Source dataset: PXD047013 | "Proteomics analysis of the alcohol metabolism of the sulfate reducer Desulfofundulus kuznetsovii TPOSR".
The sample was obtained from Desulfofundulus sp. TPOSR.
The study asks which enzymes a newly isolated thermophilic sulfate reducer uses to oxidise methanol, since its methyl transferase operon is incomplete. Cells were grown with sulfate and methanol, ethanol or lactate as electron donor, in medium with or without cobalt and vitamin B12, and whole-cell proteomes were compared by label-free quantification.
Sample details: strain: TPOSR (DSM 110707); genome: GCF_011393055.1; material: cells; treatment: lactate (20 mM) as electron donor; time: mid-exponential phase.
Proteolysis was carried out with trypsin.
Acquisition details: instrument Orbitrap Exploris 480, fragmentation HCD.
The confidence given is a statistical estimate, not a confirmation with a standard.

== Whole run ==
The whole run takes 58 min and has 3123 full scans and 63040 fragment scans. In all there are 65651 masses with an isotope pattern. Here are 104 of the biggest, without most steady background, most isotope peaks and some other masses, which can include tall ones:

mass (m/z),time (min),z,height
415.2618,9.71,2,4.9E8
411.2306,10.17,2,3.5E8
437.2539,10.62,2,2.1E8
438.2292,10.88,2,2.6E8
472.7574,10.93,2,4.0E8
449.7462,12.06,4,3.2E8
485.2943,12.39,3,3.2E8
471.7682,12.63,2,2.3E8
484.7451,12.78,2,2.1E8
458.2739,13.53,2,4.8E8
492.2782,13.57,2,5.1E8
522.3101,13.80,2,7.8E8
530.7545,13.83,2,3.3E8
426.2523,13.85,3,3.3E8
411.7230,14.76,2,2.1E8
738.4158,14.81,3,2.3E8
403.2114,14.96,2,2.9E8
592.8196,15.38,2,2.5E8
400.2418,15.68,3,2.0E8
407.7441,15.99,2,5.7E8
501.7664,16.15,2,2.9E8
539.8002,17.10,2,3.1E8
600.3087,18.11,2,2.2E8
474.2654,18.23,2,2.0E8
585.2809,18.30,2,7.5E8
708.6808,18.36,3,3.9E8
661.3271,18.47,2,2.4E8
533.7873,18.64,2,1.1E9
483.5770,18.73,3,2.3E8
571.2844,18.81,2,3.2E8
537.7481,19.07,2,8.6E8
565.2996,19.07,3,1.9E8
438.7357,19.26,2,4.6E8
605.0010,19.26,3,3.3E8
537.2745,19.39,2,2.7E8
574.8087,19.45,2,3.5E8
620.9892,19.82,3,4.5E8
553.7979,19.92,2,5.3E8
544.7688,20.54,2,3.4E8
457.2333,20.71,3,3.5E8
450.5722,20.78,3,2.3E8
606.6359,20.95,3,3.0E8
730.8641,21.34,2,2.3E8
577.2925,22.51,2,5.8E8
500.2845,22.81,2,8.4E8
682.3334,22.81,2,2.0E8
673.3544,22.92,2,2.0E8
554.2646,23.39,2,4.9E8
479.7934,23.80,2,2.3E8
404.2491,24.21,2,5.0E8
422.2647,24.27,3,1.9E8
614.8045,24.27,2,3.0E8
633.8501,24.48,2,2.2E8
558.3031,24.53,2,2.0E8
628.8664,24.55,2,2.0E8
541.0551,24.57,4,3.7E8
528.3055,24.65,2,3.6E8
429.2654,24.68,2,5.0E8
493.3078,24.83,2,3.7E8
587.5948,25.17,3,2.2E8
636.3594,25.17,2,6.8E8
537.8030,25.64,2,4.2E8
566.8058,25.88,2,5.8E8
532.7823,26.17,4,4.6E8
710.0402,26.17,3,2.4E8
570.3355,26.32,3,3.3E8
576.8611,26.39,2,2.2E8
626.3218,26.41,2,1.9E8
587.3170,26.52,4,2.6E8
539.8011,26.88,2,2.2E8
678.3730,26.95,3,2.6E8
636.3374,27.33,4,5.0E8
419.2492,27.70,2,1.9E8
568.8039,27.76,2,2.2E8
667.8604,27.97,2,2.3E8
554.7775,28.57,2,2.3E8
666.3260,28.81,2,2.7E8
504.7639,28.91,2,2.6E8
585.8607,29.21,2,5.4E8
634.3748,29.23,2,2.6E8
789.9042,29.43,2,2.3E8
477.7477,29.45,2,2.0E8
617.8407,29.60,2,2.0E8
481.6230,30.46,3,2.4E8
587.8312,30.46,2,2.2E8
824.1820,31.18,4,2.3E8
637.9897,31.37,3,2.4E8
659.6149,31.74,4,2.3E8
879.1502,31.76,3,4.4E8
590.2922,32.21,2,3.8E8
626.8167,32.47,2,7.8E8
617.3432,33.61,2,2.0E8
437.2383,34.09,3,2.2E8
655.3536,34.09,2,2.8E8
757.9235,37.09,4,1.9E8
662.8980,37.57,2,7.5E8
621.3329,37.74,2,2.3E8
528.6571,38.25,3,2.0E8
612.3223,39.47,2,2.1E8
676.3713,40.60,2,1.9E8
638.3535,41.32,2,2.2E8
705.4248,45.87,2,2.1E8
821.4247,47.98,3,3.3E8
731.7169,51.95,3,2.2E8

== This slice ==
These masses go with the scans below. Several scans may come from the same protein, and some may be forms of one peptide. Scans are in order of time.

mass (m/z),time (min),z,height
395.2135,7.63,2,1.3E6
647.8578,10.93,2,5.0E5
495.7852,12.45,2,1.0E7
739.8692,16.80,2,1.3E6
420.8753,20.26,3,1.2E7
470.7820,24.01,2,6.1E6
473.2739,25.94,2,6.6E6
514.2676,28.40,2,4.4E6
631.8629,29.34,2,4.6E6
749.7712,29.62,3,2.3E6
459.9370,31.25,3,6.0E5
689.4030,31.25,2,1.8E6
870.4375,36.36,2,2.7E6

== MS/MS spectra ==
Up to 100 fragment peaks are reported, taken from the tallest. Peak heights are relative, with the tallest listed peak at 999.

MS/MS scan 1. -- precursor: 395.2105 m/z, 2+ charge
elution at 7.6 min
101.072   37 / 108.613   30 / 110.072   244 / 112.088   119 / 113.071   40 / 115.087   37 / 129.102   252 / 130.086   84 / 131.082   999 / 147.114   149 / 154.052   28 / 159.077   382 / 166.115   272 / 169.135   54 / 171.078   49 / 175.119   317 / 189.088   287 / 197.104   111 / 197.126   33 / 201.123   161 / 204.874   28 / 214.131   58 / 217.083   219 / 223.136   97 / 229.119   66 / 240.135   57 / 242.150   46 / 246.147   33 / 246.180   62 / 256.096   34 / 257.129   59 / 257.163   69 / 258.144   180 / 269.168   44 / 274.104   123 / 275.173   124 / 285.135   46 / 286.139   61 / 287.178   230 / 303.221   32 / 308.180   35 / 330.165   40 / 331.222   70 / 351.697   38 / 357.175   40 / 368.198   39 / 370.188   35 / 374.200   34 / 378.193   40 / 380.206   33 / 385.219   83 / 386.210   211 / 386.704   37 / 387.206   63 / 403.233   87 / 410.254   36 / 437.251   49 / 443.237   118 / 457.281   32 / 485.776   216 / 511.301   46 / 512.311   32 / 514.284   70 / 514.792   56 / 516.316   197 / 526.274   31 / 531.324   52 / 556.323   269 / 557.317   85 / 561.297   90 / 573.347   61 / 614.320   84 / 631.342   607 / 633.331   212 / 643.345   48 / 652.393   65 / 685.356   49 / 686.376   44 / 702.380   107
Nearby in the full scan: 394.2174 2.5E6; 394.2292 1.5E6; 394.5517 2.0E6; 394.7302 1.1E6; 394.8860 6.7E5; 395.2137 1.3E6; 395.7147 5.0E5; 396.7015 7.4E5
Candidate: SADLQQK (confident)
Source protein: a variant or close relative of Transposase (putative) YhgA-like domain-containing protein (SAMN02745219_01536, A0A1M6FSP8, Desulfofundulus thermosubterraneus)
What each peak is: 131.082 -> a2; 631.342 -> y5; 159.077 -> b2; 129.102 -> y1-H2O; 386.210 -> precursor-H2O 2+; 516.316 -> y4; 258.144 -> y2-NH3; 147.114 -> y1; 275.173 -> y2; 274.104 -> b3; 702.380 -> y6; 403.233 -> y3; 614.320 -> y5-NH3; 130.086 -> y1-NH3; 385.219 -> y3-H2O; 257.163 -> y2-H2O; 685.356 -> y6-NH3; 351.697 -> y6 2+; 101.072 -> imm(Q); 256.096 -> b3-H2O

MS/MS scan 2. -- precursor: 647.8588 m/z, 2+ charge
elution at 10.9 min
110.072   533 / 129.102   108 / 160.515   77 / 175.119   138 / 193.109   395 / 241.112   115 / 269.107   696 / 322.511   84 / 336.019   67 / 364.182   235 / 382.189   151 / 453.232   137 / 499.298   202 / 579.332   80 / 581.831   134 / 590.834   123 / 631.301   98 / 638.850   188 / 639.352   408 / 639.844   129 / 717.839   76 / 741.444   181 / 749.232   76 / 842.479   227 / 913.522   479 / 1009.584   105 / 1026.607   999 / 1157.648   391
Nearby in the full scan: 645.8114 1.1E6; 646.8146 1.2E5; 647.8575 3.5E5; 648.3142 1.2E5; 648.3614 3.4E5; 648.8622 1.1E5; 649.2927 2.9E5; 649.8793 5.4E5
Candidate: HMLATNKPLRN (confident)
Source protein: 3-hydroxyacyl-CoA dehydrogenase (SAMN02745219_01818, A0A1M6GSR3, Desulfofundulus thermosubterraneus)
What each peak is: 1026.607 -> y9; 269.107 -> b2; 110.072 -> imm(H); 913.522 -> y8; 639.352 -> precursor-NH3 2+; 1157.648 -> y10; 364.182 -> b3-H2O; 842.479 -> y7; 499.298 -> y4; 638.850 -> precursor-H2O 2+; 741.444 -> y6; 382.189 -> b3; 453.232 -> b4; 581.831 -> b10 2+; 241.112 -> a2; 1009.584 -> y9-NH3; 579.332 -> y10 2+

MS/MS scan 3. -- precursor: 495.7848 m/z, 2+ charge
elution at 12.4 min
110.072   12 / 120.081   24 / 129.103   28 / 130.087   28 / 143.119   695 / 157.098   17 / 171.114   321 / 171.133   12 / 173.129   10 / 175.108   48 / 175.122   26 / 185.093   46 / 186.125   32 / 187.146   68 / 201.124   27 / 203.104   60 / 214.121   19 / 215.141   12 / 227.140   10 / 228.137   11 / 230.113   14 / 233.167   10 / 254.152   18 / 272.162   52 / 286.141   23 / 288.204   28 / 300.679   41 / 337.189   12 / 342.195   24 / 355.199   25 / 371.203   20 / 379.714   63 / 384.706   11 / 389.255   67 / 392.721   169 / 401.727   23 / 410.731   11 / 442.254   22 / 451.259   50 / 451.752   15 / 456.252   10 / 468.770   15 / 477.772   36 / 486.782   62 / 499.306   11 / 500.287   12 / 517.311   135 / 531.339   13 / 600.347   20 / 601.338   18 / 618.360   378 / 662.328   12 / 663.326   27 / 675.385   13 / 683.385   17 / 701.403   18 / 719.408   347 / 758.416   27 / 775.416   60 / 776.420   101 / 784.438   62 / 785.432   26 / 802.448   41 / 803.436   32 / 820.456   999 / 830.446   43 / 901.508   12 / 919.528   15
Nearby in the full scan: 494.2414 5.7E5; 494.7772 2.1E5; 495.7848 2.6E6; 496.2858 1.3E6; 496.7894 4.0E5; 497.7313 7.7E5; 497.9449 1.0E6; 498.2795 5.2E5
Candidate: AVTTTQTLR (confident)
Source protein: DUF2922 domain-containing protein (SAMN02745219_02187, A0A1M6I1Y4, Desulfofundulus thermosubterraneus)
What each peak is: 820.456 -> y7; 143.119 -> a2; 618.360 -> y5; 719.408 -> y6; 171.114 -> b2; 517.311 -> y4; 187.146 -> int TL-CO; 389.255 -> y3; 486.782 -> precursor-H2O 2+; 203.104 -> int TT; 272.162 -> b3; 451.259 -> y8-H2O 2+; 175.108 -> int TT-CO; 185.093 -> int TT-H2O; 802.448 -> y7-H2O; 300.679 -> y5-H2O 2+; 803.436 -> y7-NH3; 288.204 -> y2; 201.124 -> int VT; 175.122 -> y1; 355.199 -> b4-H2O; 401.727 -> y7-H2O 2+; 600.347 -> y5-H2O; 701.403 -> y6-H2O; 254.152 -> b3-H2O; 601.338 -> y5-NH3; 451.752 -> y8-NH3 2+; 919.528 -> y8; 230.113 -> int TQ; 215.141 -> int TL; 901.508 -> y8-H2O; 500.287 -> y4-NH3; 410.731 -> y7 2+; 499.306 -> y4-H2O; 456.252 -> b5-H2O; 173.129 -> int VT-CO

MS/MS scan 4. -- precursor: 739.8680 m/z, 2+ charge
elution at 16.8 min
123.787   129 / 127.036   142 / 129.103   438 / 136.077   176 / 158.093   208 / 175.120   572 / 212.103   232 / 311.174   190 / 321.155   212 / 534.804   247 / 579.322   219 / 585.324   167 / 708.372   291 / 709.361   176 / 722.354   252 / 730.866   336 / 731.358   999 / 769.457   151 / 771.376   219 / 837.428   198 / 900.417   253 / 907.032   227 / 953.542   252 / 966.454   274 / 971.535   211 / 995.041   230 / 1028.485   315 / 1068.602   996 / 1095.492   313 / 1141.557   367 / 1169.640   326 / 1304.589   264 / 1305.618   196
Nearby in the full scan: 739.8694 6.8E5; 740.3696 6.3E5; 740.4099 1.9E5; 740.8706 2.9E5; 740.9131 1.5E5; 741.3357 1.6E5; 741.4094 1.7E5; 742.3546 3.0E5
Candidate: LNREEEEQLYR (confident)
Source protein: Transposase (putative) YhgA-like domain-containing protein (SAMN02745219_01536, A0A1M6FSP8, Desulfofundulus thermosubterraneus)
What each peak is: 731.358 -> precursor-NH3 2+; 175.120 -> y1; 1141.557 -> b9; 730.866 -> precursor-H2O 2+; 1028.485 -> b8; 1095.492 -> y8; 708.372 -> y5; 966.454 -> y7; 1304.589 -> b10; 900.417 -> b7; 771.376 -> b6; 579.322 -> y4; 321.155 -> y2-NH3; 158.093 -> y1-NH3; 837.428 -> y6; 136.077 -> imm(Y)

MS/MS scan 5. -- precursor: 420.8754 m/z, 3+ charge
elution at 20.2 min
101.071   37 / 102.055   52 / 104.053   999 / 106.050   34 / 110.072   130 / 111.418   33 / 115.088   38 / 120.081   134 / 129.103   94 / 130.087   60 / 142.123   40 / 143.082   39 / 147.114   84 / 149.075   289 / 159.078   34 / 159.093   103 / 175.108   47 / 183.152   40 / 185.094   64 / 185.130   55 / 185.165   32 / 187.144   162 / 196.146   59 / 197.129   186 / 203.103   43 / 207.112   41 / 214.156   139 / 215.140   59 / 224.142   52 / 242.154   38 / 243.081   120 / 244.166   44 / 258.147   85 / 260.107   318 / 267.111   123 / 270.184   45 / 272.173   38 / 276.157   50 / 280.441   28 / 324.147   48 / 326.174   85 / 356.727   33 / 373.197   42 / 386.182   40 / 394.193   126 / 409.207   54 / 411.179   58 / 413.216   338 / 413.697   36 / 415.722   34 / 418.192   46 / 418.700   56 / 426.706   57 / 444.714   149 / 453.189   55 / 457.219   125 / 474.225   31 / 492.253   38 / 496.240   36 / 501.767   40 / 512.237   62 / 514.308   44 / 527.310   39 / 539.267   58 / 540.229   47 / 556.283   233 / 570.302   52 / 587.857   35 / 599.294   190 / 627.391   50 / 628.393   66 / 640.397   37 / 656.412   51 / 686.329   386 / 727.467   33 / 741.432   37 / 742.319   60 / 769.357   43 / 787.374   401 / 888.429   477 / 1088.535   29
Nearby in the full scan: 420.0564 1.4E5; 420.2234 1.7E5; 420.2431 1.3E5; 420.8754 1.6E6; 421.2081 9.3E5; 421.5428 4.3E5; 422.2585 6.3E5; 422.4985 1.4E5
Candidate: MQITTSWHEK (confident)
Source protein: Transposase (putative) YhgA-like domain-containing protein (SAMN02745219_01536, A0A1M6FSP8, Desulfofundulus thermosubterraneus)
What each peak is: 104.053 -> imm(M); 888.429 -> y7; 787.374 -> y6; 686.329 -> y5; 413.216 -> y3; 260.107 -> b2; 556.283 -> y9-H2O 2+; 599.294 -> y4; 197.129 -> int IT-H2O; 187.144 -> int IT-CO; 444.714 -> y7 2+; 214.156 -> int QI-CO; 110.072 -> imm(H); 394.193 -> y6 2+; 457.219 -> b4-NH3; 267.111 -> int HE; 243.081 -> b2-NH3; 159.093 -> imm(W); 129.103 -> y1-H2O; 258.147 -> y2-H2O; 147.114 -> y1; 185.094 -> int TT-H2O; 130.087 -> y1-NH3; 215.140 -> int IT; 411.179 -> int SWH; 453.189 -> int WHE; 102.055 -> imm(E); 276.157 -> y2; 324.147 -> int WH; 175.108 -> int TT-CO; 769.357 -> y6-H2O; 203.103 -> int TT; 373.197 -> b3; 207.112 -> y3 2+; 242.154 -> int QI; 492.253 -> y8-H2O 2+; 101.071 -> imm(Q)

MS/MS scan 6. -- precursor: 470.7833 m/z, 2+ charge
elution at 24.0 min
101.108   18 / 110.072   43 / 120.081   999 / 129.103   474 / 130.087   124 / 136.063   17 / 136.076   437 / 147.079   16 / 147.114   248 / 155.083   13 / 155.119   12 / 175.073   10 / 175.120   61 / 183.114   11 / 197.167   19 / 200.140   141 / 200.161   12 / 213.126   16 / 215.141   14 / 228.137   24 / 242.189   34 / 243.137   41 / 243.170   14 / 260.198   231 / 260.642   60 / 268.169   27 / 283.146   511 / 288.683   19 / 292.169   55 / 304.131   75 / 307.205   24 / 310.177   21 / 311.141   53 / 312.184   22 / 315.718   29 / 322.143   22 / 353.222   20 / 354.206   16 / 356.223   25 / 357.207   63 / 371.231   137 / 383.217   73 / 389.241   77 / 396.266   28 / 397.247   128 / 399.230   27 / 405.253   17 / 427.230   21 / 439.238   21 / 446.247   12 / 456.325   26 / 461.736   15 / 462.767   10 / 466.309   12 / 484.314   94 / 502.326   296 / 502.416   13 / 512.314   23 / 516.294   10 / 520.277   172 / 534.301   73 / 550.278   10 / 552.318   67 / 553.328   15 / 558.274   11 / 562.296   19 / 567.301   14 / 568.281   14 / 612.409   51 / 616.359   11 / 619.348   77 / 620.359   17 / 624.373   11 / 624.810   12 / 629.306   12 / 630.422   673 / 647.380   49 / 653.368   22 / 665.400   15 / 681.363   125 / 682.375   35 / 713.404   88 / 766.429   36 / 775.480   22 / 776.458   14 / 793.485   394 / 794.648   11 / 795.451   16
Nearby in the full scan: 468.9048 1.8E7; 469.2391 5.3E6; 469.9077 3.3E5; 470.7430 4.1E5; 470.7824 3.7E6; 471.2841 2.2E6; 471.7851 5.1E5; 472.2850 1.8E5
Candidate: FYKLELK (confident)
Source protein: Transposase (putative) YhgA-like domain-containing protein (SAMN02745219_01536, A0A1M6FSP8, Desulfofundulus thermosubterraneus)
What each peak is: 120.081 -> imm(F); 630.422 -> y5; 283.146 -> a2; 129.103 -> y1-H2O; 136.076 -> imm(Y); 793.485 -> y6; 502.326 -> y4; 147.114 -> y1; 260.198 -> y2; 371.231 -> y3-H2O; 397.247 -> y6 2+; 681.363 -> b5; 130.087 -> y1-NH3; 484.314 -> y4-H2O; 389.241 -> y3; 552.318 -> b4; 292.169 -> int YK; 311.141 -> b2; 612.409 -> y5-H2O; 243.137 -> int LE; 242.189 -> y2-H2O; 315.718 -> y5 2+; 356.223 -> int LEL; 307.205 -> y5-NH3 2+; 775.480 -> y6-H2O; 653.368 -> a5; 439.238 -> b3; 101.108 -> imm(K); 405.253 -> int YKL; 243.170 -> y2-NH3; 776.458 -> y6-NH3; 215.141 -> int LE-CO

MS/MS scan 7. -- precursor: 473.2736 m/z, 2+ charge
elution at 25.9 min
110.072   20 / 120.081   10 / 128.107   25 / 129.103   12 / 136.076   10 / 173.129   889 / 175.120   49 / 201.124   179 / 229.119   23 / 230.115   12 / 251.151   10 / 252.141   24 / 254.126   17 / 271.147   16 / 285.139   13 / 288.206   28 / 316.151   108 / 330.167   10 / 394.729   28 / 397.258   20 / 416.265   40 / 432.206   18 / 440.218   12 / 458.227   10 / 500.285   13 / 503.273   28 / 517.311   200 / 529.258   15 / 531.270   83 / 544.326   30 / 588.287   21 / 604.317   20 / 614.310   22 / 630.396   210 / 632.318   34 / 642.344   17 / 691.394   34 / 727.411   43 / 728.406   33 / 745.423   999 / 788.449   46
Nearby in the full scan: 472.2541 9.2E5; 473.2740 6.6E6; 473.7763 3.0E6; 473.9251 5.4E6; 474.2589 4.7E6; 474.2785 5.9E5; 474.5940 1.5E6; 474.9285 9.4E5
Candidate: SIDLTQIR (confident)
Source protein: Transposase (putative) YhgA-like domain-containing protein (SAMN02745219_01536, A0A1M6FSP8, Desulfofundulus thermosubterraneus)
What each peak is: 745.423 -> y6; 173.129 -> a2; 630.396 -> y5; 517.311 -> y4; 201.124 -> b2; 316.151 -> b3; 175.120 -> y1; 727.411 -> y6-H2O; 416.265 -> y3; 288.206 -> y2; 229.119 -> int ID; 500.285 -> y4-NH3; 230.115 -> int TQ; 458.227 -> int DLTQ; 330.167 -> int DLT

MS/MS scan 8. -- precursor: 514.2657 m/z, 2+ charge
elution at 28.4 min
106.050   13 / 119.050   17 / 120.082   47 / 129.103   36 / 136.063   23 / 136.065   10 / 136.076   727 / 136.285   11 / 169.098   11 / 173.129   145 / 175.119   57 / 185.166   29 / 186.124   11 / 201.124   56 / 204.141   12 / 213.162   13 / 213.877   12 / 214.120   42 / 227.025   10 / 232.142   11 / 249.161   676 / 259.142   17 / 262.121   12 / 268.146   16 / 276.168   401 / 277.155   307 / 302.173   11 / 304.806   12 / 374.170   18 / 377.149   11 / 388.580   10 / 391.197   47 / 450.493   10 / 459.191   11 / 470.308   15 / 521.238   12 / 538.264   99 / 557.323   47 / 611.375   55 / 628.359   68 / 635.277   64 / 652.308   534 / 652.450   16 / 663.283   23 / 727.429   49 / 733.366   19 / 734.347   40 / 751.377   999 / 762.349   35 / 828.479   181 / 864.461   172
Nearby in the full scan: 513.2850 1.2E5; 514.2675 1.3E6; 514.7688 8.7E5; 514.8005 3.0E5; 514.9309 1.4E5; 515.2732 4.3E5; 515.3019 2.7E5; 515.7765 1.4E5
Candidate: YLVNFDTR (confident)
Source protein: L-aspartate oxidase (SAMN02745219_01075, A0A1M6DZP8, Desulfofundulus thermosubterraneus)
What each peak is: 751.377 -> y6; 136.076 -> imm(Y); 249.161 -> a2; 652.308 -> y5; 276.168 -> y2; 277.155 -> b2; 864.461 -> y7; 538.264 -> y4; 635.277 -> y5-NH3; 175.119 -> y1; 391.197 -> y3; 120.082 -> imm(F); 214.120 -> int VN; 734.347 -> b6-H2O; 185.166 -> int LV-CO; 733.366 -> y6-H2O; 374.170 -> y3-NH3; 213.162 -> int LV; 262.121 -> int NF; 521.238 -> y4-NH3; 377.149 -> int NFD; 186.124 -> int VN-CO

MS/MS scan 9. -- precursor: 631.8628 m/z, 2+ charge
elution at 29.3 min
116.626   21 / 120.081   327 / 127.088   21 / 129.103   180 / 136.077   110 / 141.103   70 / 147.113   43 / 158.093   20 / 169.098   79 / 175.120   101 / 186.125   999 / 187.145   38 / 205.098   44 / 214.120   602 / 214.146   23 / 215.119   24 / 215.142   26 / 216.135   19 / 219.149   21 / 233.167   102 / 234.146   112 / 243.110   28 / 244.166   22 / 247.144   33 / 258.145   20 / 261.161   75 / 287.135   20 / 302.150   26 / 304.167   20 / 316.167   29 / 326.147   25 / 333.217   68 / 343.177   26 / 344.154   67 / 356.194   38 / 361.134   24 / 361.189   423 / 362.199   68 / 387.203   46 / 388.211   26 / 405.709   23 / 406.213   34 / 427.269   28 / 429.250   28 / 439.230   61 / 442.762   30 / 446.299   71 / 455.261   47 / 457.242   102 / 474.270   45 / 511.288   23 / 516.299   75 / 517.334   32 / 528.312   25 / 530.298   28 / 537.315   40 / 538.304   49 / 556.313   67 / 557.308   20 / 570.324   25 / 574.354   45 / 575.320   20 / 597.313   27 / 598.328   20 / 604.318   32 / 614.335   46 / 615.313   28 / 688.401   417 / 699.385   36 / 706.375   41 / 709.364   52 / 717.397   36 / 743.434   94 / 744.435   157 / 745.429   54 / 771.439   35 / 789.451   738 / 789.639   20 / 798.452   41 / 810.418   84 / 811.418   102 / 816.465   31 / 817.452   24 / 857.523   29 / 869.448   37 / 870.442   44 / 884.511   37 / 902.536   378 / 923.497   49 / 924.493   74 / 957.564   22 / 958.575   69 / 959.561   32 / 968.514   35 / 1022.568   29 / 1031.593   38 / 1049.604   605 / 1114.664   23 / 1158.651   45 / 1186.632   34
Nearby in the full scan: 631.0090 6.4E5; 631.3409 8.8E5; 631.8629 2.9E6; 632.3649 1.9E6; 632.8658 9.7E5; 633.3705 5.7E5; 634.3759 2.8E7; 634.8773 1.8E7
Candidate: NVFLTGGGALVSK (confident)
Source protein: DUF2922 domain-containing protein (SAMN02745219_02187, A0A1M6I1Y4, Desulfofundulus thermosubterraneus)
What each peak is: 186.125 -> a2; 789.451 -> y9; 1049.604 -> y11; 214.120 -> b2; 361.189 -> b3; 688.401 -> y8; 902.536 -> y10; 120.081 -> imm(F); 129.103 -> y1-H2O; 234.146 -> y2; 457.242 -> b4-NH3; 233.167 -> int FL-CO; 516.299 -> y11-H2O 2+; 261.161 -> int FL; 446.299 -> y4; 333.217 -> y3; 614.335 -> b6-H2O; 474.270 -> b4; 574.354 -> y6; 147.113 -> y1; 1031.593 -> y11-H2O; 187.145 -> int LT-CO; 771.439 -> y9-H2O; 247.144 -> int VF; 517.334 -> y5; 442.762 -> y10-H2O 2+; 615.313 -> b6-NH3; 243.110 -> int GGGA; 215.142 -> int LT; 343.177 -> b3-H2O; 219.149 -> int VF-CO; 557.308 -> b5-H2O; 575.320 -> b5; 216.135 -> y2-H2O

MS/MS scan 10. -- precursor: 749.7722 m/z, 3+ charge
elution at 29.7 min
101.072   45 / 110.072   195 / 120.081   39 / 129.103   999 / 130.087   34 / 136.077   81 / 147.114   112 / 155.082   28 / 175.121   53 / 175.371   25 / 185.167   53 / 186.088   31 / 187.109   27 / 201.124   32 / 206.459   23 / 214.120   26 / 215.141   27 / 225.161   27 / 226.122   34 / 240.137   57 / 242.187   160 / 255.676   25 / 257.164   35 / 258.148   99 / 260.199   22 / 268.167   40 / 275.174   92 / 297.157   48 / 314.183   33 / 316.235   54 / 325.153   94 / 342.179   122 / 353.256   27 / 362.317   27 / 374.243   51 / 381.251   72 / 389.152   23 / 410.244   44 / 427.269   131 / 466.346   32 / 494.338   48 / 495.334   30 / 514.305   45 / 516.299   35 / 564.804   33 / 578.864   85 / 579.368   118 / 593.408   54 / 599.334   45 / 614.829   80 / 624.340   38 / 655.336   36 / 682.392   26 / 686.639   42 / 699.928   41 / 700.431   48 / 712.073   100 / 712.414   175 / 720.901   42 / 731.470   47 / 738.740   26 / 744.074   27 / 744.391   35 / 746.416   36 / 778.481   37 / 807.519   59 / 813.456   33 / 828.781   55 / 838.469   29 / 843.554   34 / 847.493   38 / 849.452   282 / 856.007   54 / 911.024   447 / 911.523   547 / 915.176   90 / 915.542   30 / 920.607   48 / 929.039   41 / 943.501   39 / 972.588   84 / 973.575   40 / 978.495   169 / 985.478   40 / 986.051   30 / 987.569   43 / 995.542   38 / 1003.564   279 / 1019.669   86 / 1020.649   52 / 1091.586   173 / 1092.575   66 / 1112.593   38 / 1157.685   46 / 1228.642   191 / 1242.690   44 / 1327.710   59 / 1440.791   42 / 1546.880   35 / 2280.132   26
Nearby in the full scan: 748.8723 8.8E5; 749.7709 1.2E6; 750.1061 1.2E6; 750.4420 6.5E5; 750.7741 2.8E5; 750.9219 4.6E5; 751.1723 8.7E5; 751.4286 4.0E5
Candidate: LKGQPGLILVHIEPQSYVQK (confident)
Source protein: Transposase (putative) YhgA-like domain-containing protein (SAMN02745219_01536, A0A1M6FSP8, Desulfofundulus thermosubterraneus)
What each peak is: 129.103 -> y1-H2O; 911.523 -> y16 2+ iso1; 911.024 -> y16 2+; 849.452 -> y7; 1003.564 -> y18 2+; 110.072 -> imm(H); 1228.642 -> y10; 712.414 -> y19 3+ iso1; 1091.586 -> y9; 978.495 -> y8; 242.187 -> b2; 427.269 -> b4; 579.368 -> b11 2+ iso1; 147.114 -> y1; 712.073 -> y19 3+; 258.148 -> y2-NH3; 275.174 -> y2; 1019.669 -> b10; 578.864 -> b11 2+; 136.077 -> imm(Y); 614.829 -> y10 2+; 381.251 -> int PGLI; 807.519 -> b8; 1327.710 -> y11; 856.007 -> b16 2+; 593.408 -> int PGLILV; 374.243 -> y3; 700.431 -> b13 2+ iso1; 494.338 -> int PGLIL; 920.607 -> b9; 101.072 -> imm(Q); 410.244 -> b4-NH3; 1440.791 -> y12; 720.901 -> y12 2+; 699.928 -> b13 2+; 268.167 -> int PGL; 624.340 -> y5; 847.493 -> b16-NH3 2+; 257.164 -> y2-H2O; 130.087 -> y1-NH3; 226.122 -> int QP; 314.183 -> int KGQ; 186.088 -> int GQ; 155.082 -> int PG; 225.161 -> b2-NH3

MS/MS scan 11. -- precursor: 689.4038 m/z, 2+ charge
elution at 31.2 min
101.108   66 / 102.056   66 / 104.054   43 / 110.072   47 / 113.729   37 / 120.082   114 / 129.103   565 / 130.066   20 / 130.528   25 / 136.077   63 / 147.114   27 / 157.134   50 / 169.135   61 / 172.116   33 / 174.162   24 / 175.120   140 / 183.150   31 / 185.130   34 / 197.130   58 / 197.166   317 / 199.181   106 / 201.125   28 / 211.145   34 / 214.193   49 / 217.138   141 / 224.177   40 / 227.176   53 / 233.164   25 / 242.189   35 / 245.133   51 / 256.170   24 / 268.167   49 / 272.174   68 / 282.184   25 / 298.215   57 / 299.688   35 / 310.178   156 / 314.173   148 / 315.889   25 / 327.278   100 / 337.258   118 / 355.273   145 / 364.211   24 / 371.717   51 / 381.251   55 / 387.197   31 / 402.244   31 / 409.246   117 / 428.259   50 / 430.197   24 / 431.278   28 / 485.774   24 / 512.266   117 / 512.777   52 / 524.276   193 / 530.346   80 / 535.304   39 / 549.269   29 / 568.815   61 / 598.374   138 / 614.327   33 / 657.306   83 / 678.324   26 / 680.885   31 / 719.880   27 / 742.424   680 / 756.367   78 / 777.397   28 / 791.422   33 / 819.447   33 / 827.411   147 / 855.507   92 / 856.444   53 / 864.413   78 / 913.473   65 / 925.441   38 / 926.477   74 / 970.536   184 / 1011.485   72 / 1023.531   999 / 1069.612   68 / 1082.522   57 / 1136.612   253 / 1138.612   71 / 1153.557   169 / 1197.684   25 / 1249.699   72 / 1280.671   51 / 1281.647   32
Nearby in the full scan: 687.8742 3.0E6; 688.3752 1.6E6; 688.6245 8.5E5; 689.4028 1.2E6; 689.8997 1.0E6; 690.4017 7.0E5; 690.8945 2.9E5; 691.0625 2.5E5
Candidate: KILPVAVFGYDR (confident)
Source protein: Transposase (putative) YhgA-like domain-containing protein (SAMN02745219_01536, A0A1M6FSP8, Desulfofundulus thermosubterraneus)
What each peak is: 1023.531 -> y9; 1136.612 -> y10; 827.411 -> y7; 355.273 -> b3; 175.120 -> y1; 337.258 -> b3-H2O; 512.266 -> y9 2+; 120.082 -> imm(F); 327.278 -> a3; 657.306 -> y5; 756.367 -> y6; 926.477 -> y8; 1249.699 -> y11; 101.108 -> a1; 136.077 -> imm(Y); 568.815 -> y10 2+; 381.251 -> int LPVA; 214.193 -> a2; 268.167 -> int PVA; 224.177 -> b2-H2O; 242.189 -> b2; 680.885 -> precursor-NH3 2+

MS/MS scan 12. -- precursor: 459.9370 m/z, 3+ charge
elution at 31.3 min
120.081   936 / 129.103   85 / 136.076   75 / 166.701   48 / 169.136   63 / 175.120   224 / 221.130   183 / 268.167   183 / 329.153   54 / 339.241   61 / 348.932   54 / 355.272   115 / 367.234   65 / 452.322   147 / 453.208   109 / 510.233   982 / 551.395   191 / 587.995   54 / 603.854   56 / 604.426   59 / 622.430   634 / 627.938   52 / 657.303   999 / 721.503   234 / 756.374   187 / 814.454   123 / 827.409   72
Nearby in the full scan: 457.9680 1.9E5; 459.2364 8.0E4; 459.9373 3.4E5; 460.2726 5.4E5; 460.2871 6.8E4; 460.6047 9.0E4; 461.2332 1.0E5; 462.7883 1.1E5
The same neutral mass as scan 11, in a different charge state and at about the same time. Shared peaks include that scan's b3, y1, y5, y6 and y7.
Candidate: KILPVAVFGYDR (confident)
Source protein: Transposase (putative) YhgA-like domain-containing protein (SAMN02745219_01536, A0A1M6FSP8, Desulfofundulus thermosubterraneus)
What each peak is: 657.303 -> y5; 510.233 -> y4; 120.081 -> imm(F); 622.430 -> b6; 721.503 -> b7; 175.120 -> y1; 551.395 -> b5; 756.374 -> y6; 268.167 -> int PVA; 452.322 -> b4; 355.272 -> b3; 453.208 -> y3; 136.076 -> imm(Y); 827.409 -> y7; 367.234 -> int PVAV; 169.136 -> b3-H2O 2+; 604.426 -> b6-H2O; 329.153 -> y5 2+

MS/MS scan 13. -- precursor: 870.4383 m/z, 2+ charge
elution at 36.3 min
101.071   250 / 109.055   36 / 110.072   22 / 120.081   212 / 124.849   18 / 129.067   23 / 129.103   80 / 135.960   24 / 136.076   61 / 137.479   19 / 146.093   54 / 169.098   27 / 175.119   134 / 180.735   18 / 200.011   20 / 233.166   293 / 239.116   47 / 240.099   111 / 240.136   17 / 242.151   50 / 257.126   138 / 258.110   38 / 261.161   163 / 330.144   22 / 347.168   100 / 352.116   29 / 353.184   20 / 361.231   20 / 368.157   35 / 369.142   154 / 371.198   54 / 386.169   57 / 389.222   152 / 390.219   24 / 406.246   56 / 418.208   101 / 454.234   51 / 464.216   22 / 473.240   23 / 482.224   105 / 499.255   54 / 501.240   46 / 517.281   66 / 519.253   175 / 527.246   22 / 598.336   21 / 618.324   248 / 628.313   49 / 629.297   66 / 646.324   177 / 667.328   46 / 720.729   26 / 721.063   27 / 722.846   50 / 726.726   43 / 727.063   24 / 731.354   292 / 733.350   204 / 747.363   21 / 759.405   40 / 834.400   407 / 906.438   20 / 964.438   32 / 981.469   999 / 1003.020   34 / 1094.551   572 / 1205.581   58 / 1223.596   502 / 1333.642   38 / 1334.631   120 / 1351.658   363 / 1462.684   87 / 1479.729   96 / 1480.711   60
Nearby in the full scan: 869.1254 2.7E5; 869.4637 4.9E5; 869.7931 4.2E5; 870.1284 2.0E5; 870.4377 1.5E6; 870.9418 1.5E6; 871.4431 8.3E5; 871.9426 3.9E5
Candidate: FLQQEIFTDVTAGDR (confident)
Source protein: Transposase (putative) YhgA-like domain-containing protein (SAMN02745219_01536, A0A1M6FSP8, Desulfofundulus thermosubterraneus)
What each peak is: 981.469 -> y9; 1094.551 -> y10; 1223.596 -> y11; 834.400 -> y8; 1351.658 -> y12; 233.166 -> a2; 731.354 -> y13-H2O 2+; 101.071 -> imm(Q); 618.324 -> y6; 120.081 -> imm(F); 733.350 -> y7; 646.324 -> b5; 519.253 -> y5; 261.161 -> b2; 389.222 -> b3; 257.126 -> int QQ; 175.119 -> y1; 1334.631 -> y12-NH3; 240.099 -> int QE-H2O; 482.224 -> y9-H2O 2+; 418.208 -> y4; 347.168 -> y3; 1479.729 -> y13; 1462.684 -> y13-NH3; 629.297 -> b5-NH3; 517.281 -> b4; 1205.581 -> y11-H2O; 386.169 -> int QQE; 499.255 -> int LQQE; 371.198 -> int QEI; 242.151 -> int LQ; 628.313 -> b5-H2O; 667.328 -> y12-H2O 2+; 501.240 -> y5-H2O; 759.405 -> b6; 1333.642 -> y12-H2O; 258.110 -> int QE; 368.157 -> int QQE-H2O; 964.438 -> y9-NH3; 129.067 -> int AG; 330.144 -> y3-NH3; 361.231 -> a3; 353.184 -> int QEI-H2O

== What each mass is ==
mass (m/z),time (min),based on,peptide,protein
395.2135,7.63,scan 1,SADLQQK,a variant or close relative of Transposase (putative) YhgA-like domain-containing protein (A0A1M6FSP8)
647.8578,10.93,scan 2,HMLATNKPLRN,3-hydroxyacyl-CoA dehydrogenase (A0A1M6GSR3)
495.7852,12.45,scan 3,AVTTTQTLR,DUF2922 domain-containing protein (A0A1M6I1Y4)
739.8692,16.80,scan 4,LNREEEEQLYR,Transposase (putative) YhgA-like domain-containing protein (A0A1M6FSP8)
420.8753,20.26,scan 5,MQITTSWHEK,Transposase (putative) YhgA-like domain-containing protein (A0A1M6FSP8)
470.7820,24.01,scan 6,FYKLELK,Transposase (putative) YhgA-like domain-containing protein (A0A1M6FSP8)
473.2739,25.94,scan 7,SIDLTQIR,Transposase (putative) YhgA-like domain-containing protein (A0A1M6FSP8)
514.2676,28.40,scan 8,YLVNFDTR,L-aspartate oxidase (A0A1M6DZP8)
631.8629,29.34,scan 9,NVFLTGGGALVSK,DUF2922 domain-containing protein (A0A1M6I1Y4)
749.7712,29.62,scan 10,LKGQPGLILVHIEPQSYVQK,Transposase (putative) YhgA-like domain-containing protein (A0A1M6FSP8)
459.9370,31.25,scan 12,KILPVAVFGYDR,Transposase (putative) YhgA-like domain-containing protein (A0A1M6FSP8)
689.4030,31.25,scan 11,KILPVAVFGYDR,Transposase (putative) YhgA-like domain-containing protein (A0A1M6FSP8)
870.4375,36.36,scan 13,FLQQEIFTDVTAGDR,Transposase (putative) YhgA-like domain-containing protein (A0A1M6FSP8)

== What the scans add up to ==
- Scans 1, 4, 5, 6, 7, 10, 11, 12 and 13: 8 peptides of Transposase (putative) YhgA-like domain-containing protein (SAMN02745219_01536, A0A1M6FSP8, Desulfofundulus thermosubterraneus) or of its close relatives.
- Scans 3 and 9: 2 peptides of DUF2922 domain-containing protein (SAMN02745219_02187, A0A1M6I1Y4, Desulfofundulus thermosubterraneus). These scans cover residues 2-10 and 48-60 of its 77 residues.